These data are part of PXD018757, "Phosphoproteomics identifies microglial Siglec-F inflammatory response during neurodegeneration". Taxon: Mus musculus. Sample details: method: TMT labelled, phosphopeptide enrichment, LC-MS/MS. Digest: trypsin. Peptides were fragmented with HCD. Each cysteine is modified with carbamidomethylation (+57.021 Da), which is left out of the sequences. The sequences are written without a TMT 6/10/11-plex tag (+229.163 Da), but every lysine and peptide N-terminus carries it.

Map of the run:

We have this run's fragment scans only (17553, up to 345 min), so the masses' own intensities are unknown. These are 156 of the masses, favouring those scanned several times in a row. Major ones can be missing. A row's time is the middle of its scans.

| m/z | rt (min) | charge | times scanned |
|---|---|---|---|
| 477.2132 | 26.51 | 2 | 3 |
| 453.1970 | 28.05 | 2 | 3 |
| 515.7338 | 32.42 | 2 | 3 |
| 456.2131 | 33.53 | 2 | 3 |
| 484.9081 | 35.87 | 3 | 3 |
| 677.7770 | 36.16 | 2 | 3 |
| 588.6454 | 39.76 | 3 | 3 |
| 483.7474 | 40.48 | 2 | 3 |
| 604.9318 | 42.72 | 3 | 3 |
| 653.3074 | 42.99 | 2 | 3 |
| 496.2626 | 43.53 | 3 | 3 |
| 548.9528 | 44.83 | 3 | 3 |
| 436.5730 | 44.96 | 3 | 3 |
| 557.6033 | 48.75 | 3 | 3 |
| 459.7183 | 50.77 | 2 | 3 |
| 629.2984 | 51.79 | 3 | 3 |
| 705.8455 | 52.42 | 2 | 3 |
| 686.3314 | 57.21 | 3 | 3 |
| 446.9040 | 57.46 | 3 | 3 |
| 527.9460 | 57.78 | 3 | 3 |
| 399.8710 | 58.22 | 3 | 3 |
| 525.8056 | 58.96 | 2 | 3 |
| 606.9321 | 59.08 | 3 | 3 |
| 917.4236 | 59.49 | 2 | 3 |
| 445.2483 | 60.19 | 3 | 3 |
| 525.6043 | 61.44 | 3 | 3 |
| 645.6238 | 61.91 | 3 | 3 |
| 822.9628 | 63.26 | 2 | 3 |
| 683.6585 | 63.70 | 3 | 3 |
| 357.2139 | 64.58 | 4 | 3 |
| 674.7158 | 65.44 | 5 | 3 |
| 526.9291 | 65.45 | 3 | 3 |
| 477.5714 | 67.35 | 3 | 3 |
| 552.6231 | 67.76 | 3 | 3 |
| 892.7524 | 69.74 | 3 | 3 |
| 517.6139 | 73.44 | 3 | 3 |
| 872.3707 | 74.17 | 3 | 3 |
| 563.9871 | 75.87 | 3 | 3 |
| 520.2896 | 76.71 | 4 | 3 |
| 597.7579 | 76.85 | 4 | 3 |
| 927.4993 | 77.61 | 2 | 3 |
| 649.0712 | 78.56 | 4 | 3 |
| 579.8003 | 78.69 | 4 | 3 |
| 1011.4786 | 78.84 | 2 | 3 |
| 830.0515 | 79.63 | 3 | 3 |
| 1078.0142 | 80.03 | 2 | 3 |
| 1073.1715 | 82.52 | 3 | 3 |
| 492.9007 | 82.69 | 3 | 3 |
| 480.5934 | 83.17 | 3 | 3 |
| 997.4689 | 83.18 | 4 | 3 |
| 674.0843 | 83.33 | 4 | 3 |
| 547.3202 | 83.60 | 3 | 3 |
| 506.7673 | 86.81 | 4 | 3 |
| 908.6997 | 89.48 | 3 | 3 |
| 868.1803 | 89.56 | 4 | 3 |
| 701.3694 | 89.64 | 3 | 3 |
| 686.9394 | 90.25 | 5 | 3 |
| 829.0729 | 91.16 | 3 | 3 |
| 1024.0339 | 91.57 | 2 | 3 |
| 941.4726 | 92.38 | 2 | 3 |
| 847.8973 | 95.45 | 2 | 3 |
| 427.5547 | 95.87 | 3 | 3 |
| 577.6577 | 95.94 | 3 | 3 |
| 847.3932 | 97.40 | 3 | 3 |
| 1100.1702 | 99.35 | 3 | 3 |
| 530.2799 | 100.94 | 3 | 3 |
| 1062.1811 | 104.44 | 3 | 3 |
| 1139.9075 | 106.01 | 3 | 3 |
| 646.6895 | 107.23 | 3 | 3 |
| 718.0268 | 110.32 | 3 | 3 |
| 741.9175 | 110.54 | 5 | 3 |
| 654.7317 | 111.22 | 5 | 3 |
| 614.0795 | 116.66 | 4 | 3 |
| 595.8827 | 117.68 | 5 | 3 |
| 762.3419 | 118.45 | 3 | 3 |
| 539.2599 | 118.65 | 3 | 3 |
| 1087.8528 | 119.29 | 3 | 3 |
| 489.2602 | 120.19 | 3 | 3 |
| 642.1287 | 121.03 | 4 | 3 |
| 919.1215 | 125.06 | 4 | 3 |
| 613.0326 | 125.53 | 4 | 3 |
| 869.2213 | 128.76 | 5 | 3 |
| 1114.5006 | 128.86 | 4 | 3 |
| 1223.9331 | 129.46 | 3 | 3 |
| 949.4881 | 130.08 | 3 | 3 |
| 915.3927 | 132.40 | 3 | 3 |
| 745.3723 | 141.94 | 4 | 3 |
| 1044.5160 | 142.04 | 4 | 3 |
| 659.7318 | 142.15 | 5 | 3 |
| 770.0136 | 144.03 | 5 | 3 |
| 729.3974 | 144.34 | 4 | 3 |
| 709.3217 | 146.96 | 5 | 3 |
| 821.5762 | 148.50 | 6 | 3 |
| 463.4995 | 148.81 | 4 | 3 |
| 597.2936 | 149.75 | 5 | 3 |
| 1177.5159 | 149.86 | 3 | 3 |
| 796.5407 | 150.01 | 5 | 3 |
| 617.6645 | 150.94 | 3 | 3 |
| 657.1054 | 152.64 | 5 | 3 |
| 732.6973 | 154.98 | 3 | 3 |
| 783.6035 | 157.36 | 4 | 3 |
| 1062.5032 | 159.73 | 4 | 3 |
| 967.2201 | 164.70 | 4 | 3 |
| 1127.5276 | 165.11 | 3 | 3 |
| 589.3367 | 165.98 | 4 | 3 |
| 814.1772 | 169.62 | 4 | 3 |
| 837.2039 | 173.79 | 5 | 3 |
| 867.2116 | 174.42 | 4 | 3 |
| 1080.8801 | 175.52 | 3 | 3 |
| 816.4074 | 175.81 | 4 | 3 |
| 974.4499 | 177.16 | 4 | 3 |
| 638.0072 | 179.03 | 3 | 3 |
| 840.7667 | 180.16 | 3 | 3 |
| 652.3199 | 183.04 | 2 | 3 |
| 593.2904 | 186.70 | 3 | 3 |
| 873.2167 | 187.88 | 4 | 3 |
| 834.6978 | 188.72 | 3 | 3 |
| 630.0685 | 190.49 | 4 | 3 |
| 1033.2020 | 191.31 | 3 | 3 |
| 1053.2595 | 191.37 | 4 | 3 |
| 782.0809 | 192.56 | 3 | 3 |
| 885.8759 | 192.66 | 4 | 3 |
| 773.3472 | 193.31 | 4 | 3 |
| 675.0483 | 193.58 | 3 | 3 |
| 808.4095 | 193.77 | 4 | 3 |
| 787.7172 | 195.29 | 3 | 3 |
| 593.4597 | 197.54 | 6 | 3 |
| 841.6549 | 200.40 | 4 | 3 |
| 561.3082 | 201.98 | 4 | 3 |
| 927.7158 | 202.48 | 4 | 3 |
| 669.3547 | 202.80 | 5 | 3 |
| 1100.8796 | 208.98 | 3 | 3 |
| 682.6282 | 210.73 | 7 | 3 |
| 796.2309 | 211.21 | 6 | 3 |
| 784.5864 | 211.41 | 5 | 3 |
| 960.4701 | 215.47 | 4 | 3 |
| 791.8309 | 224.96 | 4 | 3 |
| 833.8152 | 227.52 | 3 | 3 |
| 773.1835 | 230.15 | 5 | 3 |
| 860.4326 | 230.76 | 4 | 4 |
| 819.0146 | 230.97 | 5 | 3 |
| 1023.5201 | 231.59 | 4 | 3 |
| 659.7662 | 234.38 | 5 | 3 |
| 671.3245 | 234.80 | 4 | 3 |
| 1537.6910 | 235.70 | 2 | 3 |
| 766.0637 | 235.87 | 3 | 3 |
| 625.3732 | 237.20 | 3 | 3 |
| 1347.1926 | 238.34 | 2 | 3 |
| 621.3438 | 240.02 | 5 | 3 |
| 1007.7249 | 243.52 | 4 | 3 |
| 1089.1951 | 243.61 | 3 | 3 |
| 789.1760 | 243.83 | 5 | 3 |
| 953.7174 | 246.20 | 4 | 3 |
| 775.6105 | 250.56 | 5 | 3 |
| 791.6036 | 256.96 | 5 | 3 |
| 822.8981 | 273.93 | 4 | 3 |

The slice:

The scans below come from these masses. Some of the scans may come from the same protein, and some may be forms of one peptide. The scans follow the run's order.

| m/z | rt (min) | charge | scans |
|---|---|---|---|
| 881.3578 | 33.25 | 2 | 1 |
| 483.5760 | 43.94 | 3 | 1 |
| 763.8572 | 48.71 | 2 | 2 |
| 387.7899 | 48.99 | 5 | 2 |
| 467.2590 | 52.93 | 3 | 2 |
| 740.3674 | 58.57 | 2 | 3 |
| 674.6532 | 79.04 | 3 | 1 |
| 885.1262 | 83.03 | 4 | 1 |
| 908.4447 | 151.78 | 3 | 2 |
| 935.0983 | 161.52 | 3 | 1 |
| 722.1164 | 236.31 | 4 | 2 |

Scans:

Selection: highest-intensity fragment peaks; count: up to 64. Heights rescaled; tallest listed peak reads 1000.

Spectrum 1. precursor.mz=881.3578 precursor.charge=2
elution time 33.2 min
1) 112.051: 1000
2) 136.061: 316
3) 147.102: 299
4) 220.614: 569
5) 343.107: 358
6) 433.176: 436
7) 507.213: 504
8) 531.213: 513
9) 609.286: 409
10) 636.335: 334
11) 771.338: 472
Assignments:
771.338	b4
Leading candidate: S(ph)CTICTLM(ox)QS(ph)R
Match confidence: 20%
Alternative assignments: S(ph)CTICT(ph)LM(ox)QSR 20%; S(ph)CT(ph)ICTLM(ox)QSR 5%; SCT(ph)ICTLM(ox)QS(ph)R 5%; something else 50%
The fragments leave the site open.
Source protein: Protein BNIP5 (Bnip5, Q8CC96), if the peptide is right

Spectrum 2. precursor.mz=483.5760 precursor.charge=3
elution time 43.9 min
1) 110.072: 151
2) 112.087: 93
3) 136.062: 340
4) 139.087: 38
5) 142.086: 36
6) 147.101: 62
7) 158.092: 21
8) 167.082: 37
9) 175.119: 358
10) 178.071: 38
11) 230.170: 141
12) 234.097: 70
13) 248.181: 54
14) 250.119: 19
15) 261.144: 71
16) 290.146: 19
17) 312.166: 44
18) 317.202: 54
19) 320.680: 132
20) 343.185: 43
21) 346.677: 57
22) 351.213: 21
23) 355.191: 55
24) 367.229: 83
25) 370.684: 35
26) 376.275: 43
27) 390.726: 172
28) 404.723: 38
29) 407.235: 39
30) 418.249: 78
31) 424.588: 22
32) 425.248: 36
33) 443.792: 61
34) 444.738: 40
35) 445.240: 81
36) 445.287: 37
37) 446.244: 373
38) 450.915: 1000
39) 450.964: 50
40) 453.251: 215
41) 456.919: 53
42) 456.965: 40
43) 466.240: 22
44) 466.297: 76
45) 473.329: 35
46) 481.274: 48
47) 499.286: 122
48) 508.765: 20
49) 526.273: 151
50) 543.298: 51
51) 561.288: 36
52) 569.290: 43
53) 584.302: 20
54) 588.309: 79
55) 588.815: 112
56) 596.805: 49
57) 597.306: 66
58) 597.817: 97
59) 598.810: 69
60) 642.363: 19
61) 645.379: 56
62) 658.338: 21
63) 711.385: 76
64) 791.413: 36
Assignments:
175.119	y1 +R
290.146	y2 +D
320.680	y5(2+) +PPR
317.202	b1 +S
446.244	b2 +E
543.298	b3 +P
642.363	b4 +V
158.092	y1-NH3
526.273	y4-NH3
312.166	y5-NH3(2+)
355.191	y6-H3PO4(2+)
404.723	y7-H3PO4(2+)
453.251	y8-H3PO4(2+)
711.385	b5-H3PO4
588.815	b9-H3PO4(2+)
418.249	a2
450.915	p-H3PO4(3+)
351.213	internal-PPR
466.240	internal-PPRD
112.087	imm(R-NH3)
230.170	intact tag
Leading candidate: SEPVS(ph)PPRDR
Match confidence: 99%
Alternative assignments: none
Source protein: Myocyte-specific enhancer factor 2C (Mef2c, Q8CFN5)

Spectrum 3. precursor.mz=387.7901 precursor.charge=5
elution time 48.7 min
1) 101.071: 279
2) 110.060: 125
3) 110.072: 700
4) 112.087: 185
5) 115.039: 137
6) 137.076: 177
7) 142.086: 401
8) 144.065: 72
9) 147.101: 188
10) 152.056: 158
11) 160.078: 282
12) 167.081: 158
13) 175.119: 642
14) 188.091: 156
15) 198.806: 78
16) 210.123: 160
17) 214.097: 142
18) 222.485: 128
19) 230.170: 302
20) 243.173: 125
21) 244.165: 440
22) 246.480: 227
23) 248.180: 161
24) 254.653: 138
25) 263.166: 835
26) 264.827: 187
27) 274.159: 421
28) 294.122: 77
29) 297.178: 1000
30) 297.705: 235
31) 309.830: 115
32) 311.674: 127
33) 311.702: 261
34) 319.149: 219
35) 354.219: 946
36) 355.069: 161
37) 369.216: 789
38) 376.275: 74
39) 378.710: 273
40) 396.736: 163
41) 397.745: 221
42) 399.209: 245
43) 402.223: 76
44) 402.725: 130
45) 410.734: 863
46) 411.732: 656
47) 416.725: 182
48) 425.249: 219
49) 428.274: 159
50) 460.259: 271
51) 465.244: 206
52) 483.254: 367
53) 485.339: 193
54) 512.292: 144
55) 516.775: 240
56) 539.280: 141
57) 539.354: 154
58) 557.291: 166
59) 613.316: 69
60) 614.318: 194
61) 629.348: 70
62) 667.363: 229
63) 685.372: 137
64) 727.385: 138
Assignments:
175.119	y1 +R
428.274	y3 +PR
263.166	y4(2+) +P
485.339	b2 +VR
243.173	b2(2+)
311.702	b3(2+) +H
369.216	b4(2+) +D
246.480	b4(3+)
254.653	y4-NH3(2+)
354.219	y6-H3PO4(2+)
411.732	y7-H3PO4(2+)
460.259	y8-H3PO4(2+)
410.734	b5-H3PO4(2+)
516.775	b7-H3PO4(2+)
110.072	imm(H)
112.087	imm(R-NH3)
230.170	intact tag
Leading candidate: VRHDT(ph)PDLS(ph)PPRR
Match confidence: 99%
Alternative assignments: none
Source protein: BUD13 homolog (Bud13, Q8R149)

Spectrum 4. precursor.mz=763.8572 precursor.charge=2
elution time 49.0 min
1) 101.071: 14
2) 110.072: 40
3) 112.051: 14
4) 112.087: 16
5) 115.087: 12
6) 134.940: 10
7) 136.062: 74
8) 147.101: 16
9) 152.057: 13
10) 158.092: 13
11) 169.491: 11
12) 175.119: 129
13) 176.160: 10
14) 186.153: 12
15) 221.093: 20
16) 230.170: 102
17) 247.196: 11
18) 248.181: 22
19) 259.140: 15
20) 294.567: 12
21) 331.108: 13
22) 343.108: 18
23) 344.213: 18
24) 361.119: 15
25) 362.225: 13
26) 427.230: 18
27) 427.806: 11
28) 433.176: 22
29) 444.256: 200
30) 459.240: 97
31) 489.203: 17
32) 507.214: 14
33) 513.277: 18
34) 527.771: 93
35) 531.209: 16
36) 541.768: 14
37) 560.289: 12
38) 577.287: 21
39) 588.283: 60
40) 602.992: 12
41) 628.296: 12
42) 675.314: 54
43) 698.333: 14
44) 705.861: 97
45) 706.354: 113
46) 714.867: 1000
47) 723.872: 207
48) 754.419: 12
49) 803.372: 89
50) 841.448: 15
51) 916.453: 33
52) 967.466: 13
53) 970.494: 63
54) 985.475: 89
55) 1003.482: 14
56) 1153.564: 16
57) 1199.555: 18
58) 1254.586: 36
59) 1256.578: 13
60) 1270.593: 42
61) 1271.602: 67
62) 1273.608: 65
Assignments:
175.119	y1 +R
444.256	y4 +PAT
344.213	b1 +N
459.240	b2 +D
588.283	b3 +E
675.314	b4 +S
803.372	b5 +Q
916.453	b6 +L
158.092	y1-NH3
259.140	y2-NH3
427.230	y4-NH3
513.277	y5-H3PO4
754.419	y7-H3PO4
841.448	y8-H3PO4
970.494	y9-H3PO4
985.475	b7-H3PO4
1153.564	b9-H3PO4
560.289	a3
714.867	p-H3PO4(2+)
101.071	imm(Q)
112.087	imm(R-NH3)
230.170	intact tag
Leading candidate: NDESQLS(ph)PATR
Match confidence: 99%
Alternative assignments: none
Source protein: Plectin (Plec, Q9QXS1)

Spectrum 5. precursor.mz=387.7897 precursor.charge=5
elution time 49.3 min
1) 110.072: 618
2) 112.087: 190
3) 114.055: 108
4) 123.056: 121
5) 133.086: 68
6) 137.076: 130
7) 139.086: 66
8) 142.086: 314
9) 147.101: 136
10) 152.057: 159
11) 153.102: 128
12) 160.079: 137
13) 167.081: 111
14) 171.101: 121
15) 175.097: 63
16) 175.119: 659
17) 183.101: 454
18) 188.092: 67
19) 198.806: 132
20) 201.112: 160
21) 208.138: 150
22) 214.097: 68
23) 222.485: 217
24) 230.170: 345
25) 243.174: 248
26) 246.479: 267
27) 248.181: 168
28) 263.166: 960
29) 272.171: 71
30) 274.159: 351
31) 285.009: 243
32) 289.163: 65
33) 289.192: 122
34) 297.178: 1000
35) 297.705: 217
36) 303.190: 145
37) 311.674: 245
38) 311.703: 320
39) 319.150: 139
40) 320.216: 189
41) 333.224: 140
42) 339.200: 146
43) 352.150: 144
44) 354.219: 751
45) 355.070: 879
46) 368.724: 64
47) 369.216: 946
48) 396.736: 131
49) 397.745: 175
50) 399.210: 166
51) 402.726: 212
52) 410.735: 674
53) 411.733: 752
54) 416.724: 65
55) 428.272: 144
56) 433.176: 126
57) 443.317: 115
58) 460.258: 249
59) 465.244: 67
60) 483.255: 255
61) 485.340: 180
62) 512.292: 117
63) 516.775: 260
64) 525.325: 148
Same precursor as scan 3. The peaks in common include that scan's b2, b2(2+), b3(2+), b4(2+), b4(3+), y1, y3 and y4(2+).
Assignments:
175.119	y1 +R
428.272	y3 +PR
525.325	y4 +P
263.166	y4(2+)
485.340	b2 +VR
243.174	b2(2+)
311.703	b3(2+) +H
208.138	b3(3+)
369.216	b4(2+) +D
246.479	b4(3+)
354.219	y6-H3PO4(2+)
411.733	y7-H3PO4(2+)
460.258	y8-H3PO4(2+)
303.190	b3-NH3(2+)
410.735	b5-H3PO4(2+)
516.775	b7-H3PO4(2+)
110.072	imm(H)
112.087	imm(R-NH3)
230.170	intact tag
Leading candidate: VRHDT(ph)PDLS(ph)PPRR
Match confidence: 99%
Alternative assignments: none
Source protein: BUD13 homolog (Bud13, Q8R149)

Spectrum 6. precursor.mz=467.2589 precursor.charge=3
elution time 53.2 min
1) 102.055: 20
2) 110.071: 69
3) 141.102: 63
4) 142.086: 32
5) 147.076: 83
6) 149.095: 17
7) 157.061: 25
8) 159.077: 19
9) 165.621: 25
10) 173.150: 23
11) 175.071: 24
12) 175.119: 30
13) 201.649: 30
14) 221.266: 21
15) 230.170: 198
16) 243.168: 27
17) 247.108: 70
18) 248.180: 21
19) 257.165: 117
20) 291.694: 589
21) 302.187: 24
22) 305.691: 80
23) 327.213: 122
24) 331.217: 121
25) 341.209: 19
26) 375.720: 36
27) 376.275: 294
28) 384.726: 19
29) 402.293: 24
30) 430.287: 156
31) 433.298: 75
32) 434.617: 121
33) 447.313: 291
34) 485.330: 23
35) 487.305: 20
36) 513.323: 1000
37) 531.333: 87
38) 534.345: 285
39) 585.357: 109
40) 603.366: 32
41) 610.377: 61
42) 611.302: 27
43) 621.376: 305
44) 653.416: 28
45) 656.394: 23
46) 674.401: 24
Assignments:
376.275	y1 +K
447.313	y2 +A
534.345	y3 +S
621.376	y4 +S
331.217	b1 +T
430.287	b2 +V
611.302	b3 +T(ph)
603.366	y4-H2O
302.187	y4-H2O(2+)
674.401	y5-H2O
513.323	b3-H3PO4
610.377	b4-H3PO4
402.293	a2
147.076	internal-SS-CO
157.061	internal-SS-H2O
159.077	internal-AS
175.071	internal-SS
230.170	intact tag
Leading candidate: TVT(ph)PASSAK
Match confidence: 99%
Alternative assignments: none
Source protein: Dihydropyrimidinase-related protein 2 (Dpysl2, O08553)

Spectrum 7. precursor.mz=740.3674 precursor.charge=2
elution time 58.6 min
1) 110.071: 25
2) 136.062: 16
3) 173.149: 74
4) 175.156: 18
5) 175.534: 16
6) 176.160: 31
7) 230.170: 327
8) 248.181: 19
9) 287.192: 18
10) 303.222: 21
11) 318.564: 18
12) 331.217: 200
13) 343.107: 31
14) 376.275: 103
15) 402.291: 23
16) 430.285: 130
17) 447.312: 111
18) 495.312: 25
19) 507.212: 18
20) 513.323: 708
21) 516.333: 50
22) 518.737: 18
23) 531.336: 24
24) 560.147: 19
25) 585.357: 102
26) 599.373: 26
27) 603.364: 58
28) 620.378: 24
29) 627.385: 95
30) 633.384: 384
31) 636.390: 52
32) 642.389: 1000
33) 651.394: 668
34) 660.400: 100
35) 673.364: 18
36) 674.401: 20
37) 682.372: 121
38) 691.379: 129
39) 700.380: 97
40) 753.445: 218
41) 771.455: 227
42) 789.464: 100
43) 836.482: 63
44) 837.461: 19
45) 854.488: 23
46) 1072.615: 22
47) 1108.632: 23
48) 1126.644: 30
Against scan 6, the neutral mass is about 79.97 Da heavier. Recurring here: that scan's b1, b2, y1 and y2.
Assignments:
376.275	y1 +K
447.312	y2 +A
331.217	b1 +T
430.285	b2 +V
516.333	y3-H3PO4
603.364	y4-H3PO4
674.401	y5-H3PO4
771.455	y6-H3PO4
513.323	b3-H3PO4
303.222	a1
402.291	a2
691.379	p-H3PO4(2+)
230.170	intact tag
Leading candidate: TVT(ph)PASS(ph)AK
Match confidence: 85%
Alternative assignments: TVT(ph)PAS(ph)SAK 10%
The fragments leave the site open.
Source protein: Dihydropyrimidinase-related protein 2 (Dpysl2, O08553)

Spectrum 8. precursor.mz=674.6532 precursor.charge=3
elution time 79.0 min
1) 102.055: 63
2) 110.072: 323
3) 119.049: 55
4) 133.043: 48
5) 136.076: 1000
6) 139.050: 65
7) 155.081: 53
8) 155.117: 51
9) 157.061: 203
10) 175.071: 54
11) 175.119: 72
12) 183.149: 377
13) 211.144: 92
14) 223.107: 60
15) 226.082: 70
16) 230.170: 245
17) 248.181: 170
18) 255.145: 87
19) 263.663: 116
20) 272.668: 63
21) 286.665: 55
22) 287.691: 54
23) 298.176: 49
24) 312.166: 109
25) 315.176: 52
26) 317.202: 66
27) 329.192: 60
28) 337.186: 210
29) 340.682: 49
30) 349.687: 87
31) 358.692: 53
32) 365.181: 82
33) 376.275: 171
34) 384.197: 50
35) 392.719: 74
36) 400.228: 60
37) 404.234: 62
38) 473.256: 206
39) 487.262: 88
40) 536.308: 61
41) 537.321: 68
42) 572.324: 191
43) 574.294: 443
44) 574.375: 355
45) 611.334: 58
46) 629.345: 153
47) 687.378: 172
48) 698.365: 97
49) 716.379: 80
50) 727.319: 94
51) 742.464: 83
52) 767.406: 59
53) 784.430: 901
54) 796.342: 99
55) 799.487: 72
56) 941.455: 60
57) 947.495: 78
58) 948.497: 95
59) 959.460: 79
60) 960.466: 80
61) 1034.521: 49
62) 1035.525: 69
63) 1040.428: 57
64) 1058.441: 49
Assignments:
175.119	y1 +R
329.192	y3 +GP
400.228	y4 +A
487.262	y5 +S
574.294	y6 +S
687.378	y7 +I
784.430	y8 +P
392.719	y8(2+)
947.495	y9 +Y
1034.521	y10 +S
317.202	b1 +S
404.234	b2 +S
727.319	b5 +S(ph)VG
255.145	y2-NH3
312.166	y3-NH3
767.406	y8-NH3
473.256	b3-H3PO4
572.324	b4-H3PO4
629.345	b5-H3PO4
716.379	b6-H3PO4
796.342	b6-H2O
155.081	internal-GP
157.061	internal-SS-H2O
175.071	internal-SS
183.149	internal-PI-CO
211.144	internal-PI
298.176	internal-PIS
136.076	imm(Y)
230.170	intact tag
Leading candidate: SSS(ph)VGSSSSYPISSAGPR
Match confidence: 95%
Alternative assignments: SS(ph)SVGSSSSYPISSAGPR 5%
The fragments leave the site open.
Source protein: Plectin (Plec, Q9QXS1)

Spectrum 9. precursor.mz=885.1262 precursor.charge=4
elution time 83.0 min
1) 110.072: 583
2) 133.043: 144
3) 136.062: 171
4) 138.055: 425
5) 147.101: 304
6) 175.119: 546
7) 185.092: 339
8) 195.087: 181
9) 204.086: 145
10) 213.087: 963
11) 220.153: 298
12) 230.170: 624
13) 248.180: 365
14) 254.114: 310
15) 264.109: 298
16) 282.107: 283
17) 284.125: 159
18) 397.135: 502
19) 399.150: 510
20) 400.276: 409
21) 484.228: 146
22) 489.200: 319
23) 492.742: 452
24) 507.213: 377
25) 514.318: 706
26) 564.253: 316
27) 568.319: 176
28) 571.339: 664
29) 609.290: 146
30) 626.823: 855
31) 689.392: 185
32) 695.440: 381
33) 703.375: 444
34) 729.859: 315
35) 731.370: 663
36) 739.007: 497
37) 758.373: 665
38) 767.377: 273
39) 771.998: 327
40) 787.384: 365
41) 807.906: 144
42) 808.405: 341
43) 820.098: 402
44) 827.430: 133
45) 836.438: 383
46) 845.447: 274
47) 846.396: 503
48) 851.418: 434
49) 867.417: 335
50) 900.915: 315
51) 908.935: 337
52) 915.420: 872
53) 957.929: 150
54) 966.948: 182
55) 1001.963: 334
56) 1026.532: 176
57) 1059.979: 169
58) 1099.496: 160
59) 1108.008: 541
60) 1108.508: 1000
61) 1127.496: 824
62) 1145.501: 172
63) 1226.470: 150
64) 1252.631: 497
Assignments:
175.119	y1 +R
695.440	y3 +KY
1026.532	y6 +SED
1252.631	y8 +PE
626.823	y8(2+)
957.929	y14(2+)
400.276	b2 +GL
514.318	b3 +N
571.339	b4 +G
731.370	b5 +C
846.396	b6 +D
729.859	y10-H3PO4(2+)
758.373	y11-H3PO4(2+)
807.906	y12-H3PO4(2+)
851.418	y13-H3PO4(2+)
908.935	y14-H3PO4(2+)
1001.963	y16-H3PO4(2+)
1108.008	y18-H3PO4(2+)
915.420	b7-H3PO4
1127.496	b9-H3PO4
703.375	a5
185.092	internal-PD-CO
195.087	internal-GH
213.087	internal-PD
284.125	internal-PDA
399.150	internal-DPDA
110.072	imm(H)
133.043	imm(C(cam))
230.170	intact tag
1108.508	y18-H3PO4(2+) 13C
Leading candidate: GLNGCDS(ph)PDPDADDSVGHS(ph)PESEDKYR
Match confidence: 99%
Alternative assignments: none
Source protein: Myocyte-specific enhancer factor 2C (Mef2c, Q8CFN5)

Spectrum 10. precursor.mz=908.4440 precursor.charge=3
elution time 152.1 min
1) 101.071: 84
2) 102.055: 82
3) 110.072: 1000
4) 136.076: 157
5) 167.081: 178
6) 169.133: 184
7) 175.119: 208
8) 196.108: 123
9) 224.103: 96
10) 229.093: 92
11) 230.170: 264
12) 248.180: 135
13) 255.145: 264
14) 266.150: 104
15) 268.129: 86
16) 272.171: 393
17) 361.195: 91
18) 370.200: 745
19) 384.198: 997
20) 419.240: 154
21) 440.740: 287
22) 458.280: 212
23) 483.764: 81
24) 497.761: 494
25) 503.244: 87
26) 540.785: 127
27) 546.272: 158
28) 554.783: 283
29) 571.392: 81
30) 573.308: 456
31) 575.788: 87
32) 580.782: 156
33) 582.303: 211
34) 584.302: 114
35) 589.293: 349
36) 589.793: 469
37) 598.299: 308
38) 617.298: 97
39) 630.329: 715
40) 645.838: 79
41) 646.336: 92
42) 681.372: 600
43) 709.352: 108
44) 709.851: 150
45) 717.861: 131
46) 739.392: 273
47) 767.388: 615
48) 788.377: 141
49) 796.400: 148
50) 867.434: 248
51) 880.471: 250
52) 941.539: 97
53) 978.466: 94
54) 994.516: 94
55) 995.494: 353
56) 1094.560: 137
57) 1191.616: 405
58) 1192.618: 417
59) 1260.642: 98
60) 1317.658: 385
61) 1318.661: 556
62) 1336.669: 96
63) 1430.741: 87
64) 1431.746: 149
Assignments:
175.119	y1 +R
272.171	y2 +P
419.240	y3 +F
582.303	y4 +Y
681.372	y5 +V
796.400	y6 +D
867.434	y7 +A
995.494	y8 +Q
1094.560	y9 +V
1191.616	y10 +P
458.280	b2 +LD
573.308	b3 +D
630.329	b4 +G
767.388	b5 +H
384.198	b5(2+)
880.471	b6 +L
440.740	b6(2+)
994.516	b7 +N
497.761	b7(2+)
554.783	b8(2+) +N
598.299	b9(2+) +S
255.145	y2-NH3
978.466	y8-NH3
1260.642	y11-H3PO4
1317.658	y12-H3PO4
1430.741	y13-H3PO4
546.272	b8-NH3(2+)
589.293	b9-H2O(2+)
645.838	b10-H2O(2+)
717.861	b12-H3PO4(2+)
739.392	a5
229.093	internal-NN
101.071	imm(Q)
110.072	imm(H)
136.076	imm(Y)
230.170	intact tag
589.793	b9-H2O(2+) 13C
646.336	b10-H2O(2+) 13C
1192.618	y10 13C
1318.661	y12-H3PO4 13C
1431.746	y13-H3PO4 13C
Leading candidate: LDDGHLNNSLGS(ph)PVQADVYFPR
Match confidence: 99%
Alternative assignments: none
Source protein: Galectin-related protein (Lgalsl, Q8VED9)

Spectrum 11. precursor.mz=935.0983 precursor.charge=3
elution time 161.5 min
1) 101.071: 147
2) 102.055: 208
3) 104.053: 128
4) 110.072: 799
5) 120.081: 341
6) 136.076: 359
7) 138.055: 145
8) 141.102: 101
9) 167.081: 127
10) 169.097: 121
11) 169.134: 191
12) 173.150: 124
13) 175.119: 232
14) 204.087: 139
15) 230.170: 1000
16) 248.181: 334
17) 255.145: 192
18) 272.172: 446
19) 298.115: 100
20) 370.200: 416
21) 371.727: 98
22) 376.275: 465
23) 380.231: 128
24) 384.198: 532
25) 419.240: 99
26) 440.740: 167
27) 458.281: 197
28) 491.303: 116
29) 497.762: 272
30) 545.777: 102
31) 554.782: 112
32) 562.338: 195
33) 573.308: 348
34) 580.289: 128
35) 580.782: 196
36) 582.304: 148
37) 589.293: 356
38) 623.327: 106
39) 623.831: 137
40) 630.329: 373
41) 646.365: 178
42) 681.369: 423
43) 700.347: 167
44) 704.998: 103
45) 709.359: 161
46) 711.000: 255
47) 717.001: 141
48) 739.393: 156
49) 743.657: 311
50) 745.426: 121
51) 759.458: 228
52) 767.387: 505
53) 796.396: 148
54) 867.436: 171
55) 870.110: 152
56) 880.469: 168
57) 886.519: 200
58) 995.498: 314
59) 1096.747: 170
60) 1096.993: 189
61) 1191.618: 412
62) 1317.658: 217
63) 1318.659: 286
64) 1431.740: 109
Relative to scan 10, the neutral mass is about 79.96 Da heavier. The peaks in common include that scan's y2, y3, y4, y5, y6, y7, y8 and y10.
Assignments:
175.119	y1 +R
272.172	y2 +P
419.240	y3 +F
582.304	y4 +Y
681.369	y5 +V
796.396	y6 +D
867.436	y7 +A
995.498	y8 +Q
1191.618	y10 +PV
458.281	b2 +LD
573.308	b3 +D
630.329	b4 +G
767.387	b5 +H
384.198	b5(2+)
880.469	b6 +L
440.740	b6(2+)
497.762	b7(2+) +N
554.782	b8(2+) +N
255.145	y2-NH3
1317.658	y12-H3PO4
545.777	b8-H2O(2+)
589.293	b9-H3PO4(2+)
739.393	a5
101.071	imm(Q)
110.072	imm(H)
120.081	imm(F)
136.076	imm(Y)
230.170	intact tag
1318.659	y12-H3PO4 13C
Leading candidate: LDDGHLNNS(ph)LGS(ph)PVQADVYFPR
Match confidence: 99%
Alternative assignments: none
Source protein: Galectin-related protein (Lgalsl, Q8VED9)

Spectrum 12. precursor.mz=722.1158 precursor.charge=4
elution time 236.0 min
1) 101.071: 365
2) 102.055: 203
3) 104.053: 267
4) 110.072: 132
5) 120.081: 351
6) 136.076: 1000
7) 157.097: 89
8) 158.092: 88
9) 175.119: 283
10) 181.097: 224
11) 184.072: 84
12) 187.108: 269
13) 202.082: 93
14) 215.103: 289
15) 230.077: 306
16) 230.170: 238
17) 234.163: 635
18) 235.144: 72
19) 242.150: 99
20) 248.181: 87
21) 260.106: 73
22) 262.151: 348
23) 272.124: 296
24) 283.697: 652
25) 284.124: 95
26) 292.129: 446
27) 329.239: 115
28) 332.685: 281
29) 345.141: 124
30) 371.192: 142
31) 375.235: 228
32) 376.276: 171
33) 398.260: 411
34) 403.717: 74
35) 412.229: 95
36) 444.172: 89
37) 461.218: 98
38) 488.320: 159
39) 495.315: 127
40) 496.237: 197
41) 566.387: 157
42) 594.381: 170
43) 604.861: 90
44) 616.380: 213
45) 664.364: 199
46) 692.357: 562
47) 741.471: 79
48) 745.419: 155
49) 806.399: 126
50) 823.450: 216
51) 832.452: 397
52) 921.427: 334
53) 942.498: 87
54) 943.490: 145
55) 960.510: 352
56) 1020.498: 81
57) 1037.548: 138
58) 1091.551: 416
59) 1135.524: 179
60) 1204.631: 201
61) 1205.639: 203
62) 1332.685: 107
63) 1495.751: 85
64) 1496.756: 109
Assignments:
175.119	y1 +R
262.151	y2 +S
375.235	y3 +L
488.320	y4 +L
616.380	y5 +Q
745.419	y6 +E
832.452	y7 +S
960.510	y8 +Q
1091.551	y9 +M
1204.631	y10 +L
1332.685	y11 +Q
1495.751	y12 +Y
329.239	b1 +V
496.237	b2 +S(ph)
692.357	b4 +PV
806.399	b5 +N
921.427	b6 +D
1020.498	b7 +V
1135.524	b8 +D
158.092	y1-NH3
942.498	y8-H2O
943.490	y8-NH3
398.260	b2-H3PO4
495.315	b3-H3PO4
594.381	b4-H3PO4
823.450	b6-H3PO4
1037.548	b8-H3PO4
664.364	a4
157.097	internal-VG
187.108	internal-DV-CO
202.082	internal-ND-CO
215.103	internal-DV
230.077	internal-ND
242.150	internal-QL
260.106	internal-MQ
272.124	internal-DVG
292.129	internal-YQ
345.141	internal-QSE
371.192	internal-EQL
444.172	internal-NDVD
101.071	imm(Q)
102.055	imm(E)
104.053	imm(M)
136.076	imm(Y)
230.170	intact tag
1205.639	y10 13C
1496.756	y12 13C
Leading candidate: VS(ph)PVNDVDVGVYQLMQSEQLLSR
Match confidence: 99%
Alternative assignments: none
Source protein: Charged multivesicular body protein 7 (Chmp7, Q8R1T1)

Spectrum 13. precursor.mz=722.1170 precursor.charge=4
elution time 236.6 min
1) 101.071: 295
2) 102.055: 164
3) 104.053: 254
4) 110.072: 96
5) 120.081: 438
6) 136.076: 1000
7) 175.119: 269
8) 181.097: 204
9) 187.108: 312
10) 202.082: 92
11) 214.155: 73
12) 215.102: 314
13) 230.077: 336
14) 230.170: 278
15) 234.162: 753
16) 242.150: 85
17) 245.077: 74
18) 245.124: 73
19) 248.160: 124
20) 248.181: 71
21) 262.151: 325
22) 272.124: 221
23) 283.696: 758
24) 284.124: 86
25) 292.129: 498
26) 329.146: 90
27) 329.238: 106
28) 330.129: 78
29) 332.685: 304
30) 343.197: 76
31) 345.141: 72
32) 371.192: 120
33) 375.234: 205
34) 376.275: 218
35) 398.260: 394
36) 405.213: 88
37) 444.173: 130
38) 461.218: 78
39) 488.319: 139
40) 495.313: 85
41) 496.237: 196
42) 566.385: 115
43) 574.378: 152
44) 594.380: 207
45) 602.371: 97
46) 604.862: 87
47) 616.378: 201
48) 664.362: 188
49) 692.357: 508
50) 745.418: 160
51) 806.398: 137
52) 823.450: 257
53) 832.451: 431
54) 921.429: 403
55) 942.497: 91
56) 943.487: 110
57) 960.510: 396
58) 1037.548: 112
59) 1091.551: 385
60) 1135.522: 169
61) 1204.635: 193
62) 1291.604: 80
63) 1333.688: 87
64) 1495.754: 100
Same precursor as scan 12. Shared peaks include that scan's y4, y5, y6, y7, y8, y9, y10 and y12.
Assignments:
175.119	y1 +R
262.151	y2 +S
375.234	y3 +L
488.319	y4 +L
616.378	y5 +Q
745.418	y6 +E
832.451	y7 +S
960.510	y8 +Q
1091.551	y9 +M
1204.635	y10 +L
1495.754	y12 +YQ
329.238	b1 +V
496.237	b2 +S(ph)
692.357	b4 +PV
806.398	b5 +N
921.429	b6 +D
1135.522	b8 +VD
1291.604	b10 +VG
245.124	y2-NH3
942.497	y8-H2O
943.487	y8-NH3
398.260	b2-H3PO4
495.313	b3-H3PO4
594.380	b4-H3PO4
823.450	b6-H3PO4
1037.548	b8-H3PO4
664.362	a4
187.108	internal-DV-CO
202.082	internal-ND-CO
214.155	internal-QL-CO
215.102	internal-DV
230.077	internal-ND
242.150	internal-QL
272.124	internal-DVG
292.129	internal-YQ
329.146	internal-VND
330.129	internal-DVD
345.141	internal-QSE
371.192	internal-EQL
405.213	internal-YQL
444.173	internal-NDVD
101.071	imm(Q)
102.055	imm(E)
104.053	imm(M)
136.076	imm(Y)
230.170	intact tag
Leading candidate: VS(ph)PVNDVDVGVYQLMQSEQLLSR
Match confidence: 99%
Alternative assignments: none
Source protein: Charged multivesicular body protein 7 (Chmp7, Q8R1T1)

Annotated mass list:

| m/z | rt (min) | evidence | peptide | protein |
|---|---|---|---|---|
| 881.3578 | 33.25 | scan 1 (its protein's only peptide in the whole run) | S(ph)CTICTLM(ox)QS(ph)R (only a guess) | Bnip5, if the peptide is right (rests on one peptide) |
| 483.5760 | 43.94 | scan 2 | SEPVS(ph)PPRDR | Mef2c |
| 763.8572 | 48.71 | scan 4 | NDESQLS(ph)PATR | Plec |
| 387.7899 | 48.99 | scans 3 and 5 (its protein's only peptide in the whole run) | VRHDT(ph)PDLS(ph)PPRR | Bud13 (rests on one peptide) |
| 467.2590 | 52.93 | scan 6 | TVT(ph)PASSAK | Dpysl2 |
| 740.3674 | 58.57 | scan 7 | TVT(ph)PASS(ph)AK (site uncertain) | Dpysl2 |
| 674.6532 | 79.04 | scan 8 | SSS(ph)VGSSSSYPISSAGPR (site uncertain) | Plec |
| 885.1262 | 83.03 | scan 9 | GLNGCDS(ph)PDPDADDSVGHS(ph)PESEDKYR | Mef2c |
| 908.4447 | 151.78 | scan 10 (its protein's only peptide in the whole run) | LDDGHLNNSLGS(ph)PVQADVYFPR | Lgalsl (rests on one peptide) |
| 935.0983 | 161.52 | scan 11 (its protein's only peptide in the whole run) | LDDGHLNNS(ph)LGS(ph)PVQADVYFPR | Lgalsl (rests on one peptide) |
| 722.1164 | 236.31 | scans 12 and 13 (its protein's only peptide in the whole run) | VS(ph)PVNDVDVGVYQLMQSEQLLSR | Chmp7 (rests on one peptide) |

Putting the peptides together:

- Scans 2 and 9: 2 peptides of Myocyte-specific enhancer factor 2C (Mef2c, Q8CFN5). These scans cover residues 92-118 and 392-401 of its 474 residues.
- Scans 4 and 8: 2 peptides of Plectin (Plec, Q9QXS1). These scans cover residues 722-732 and 4391-4408 of its 4691 residues.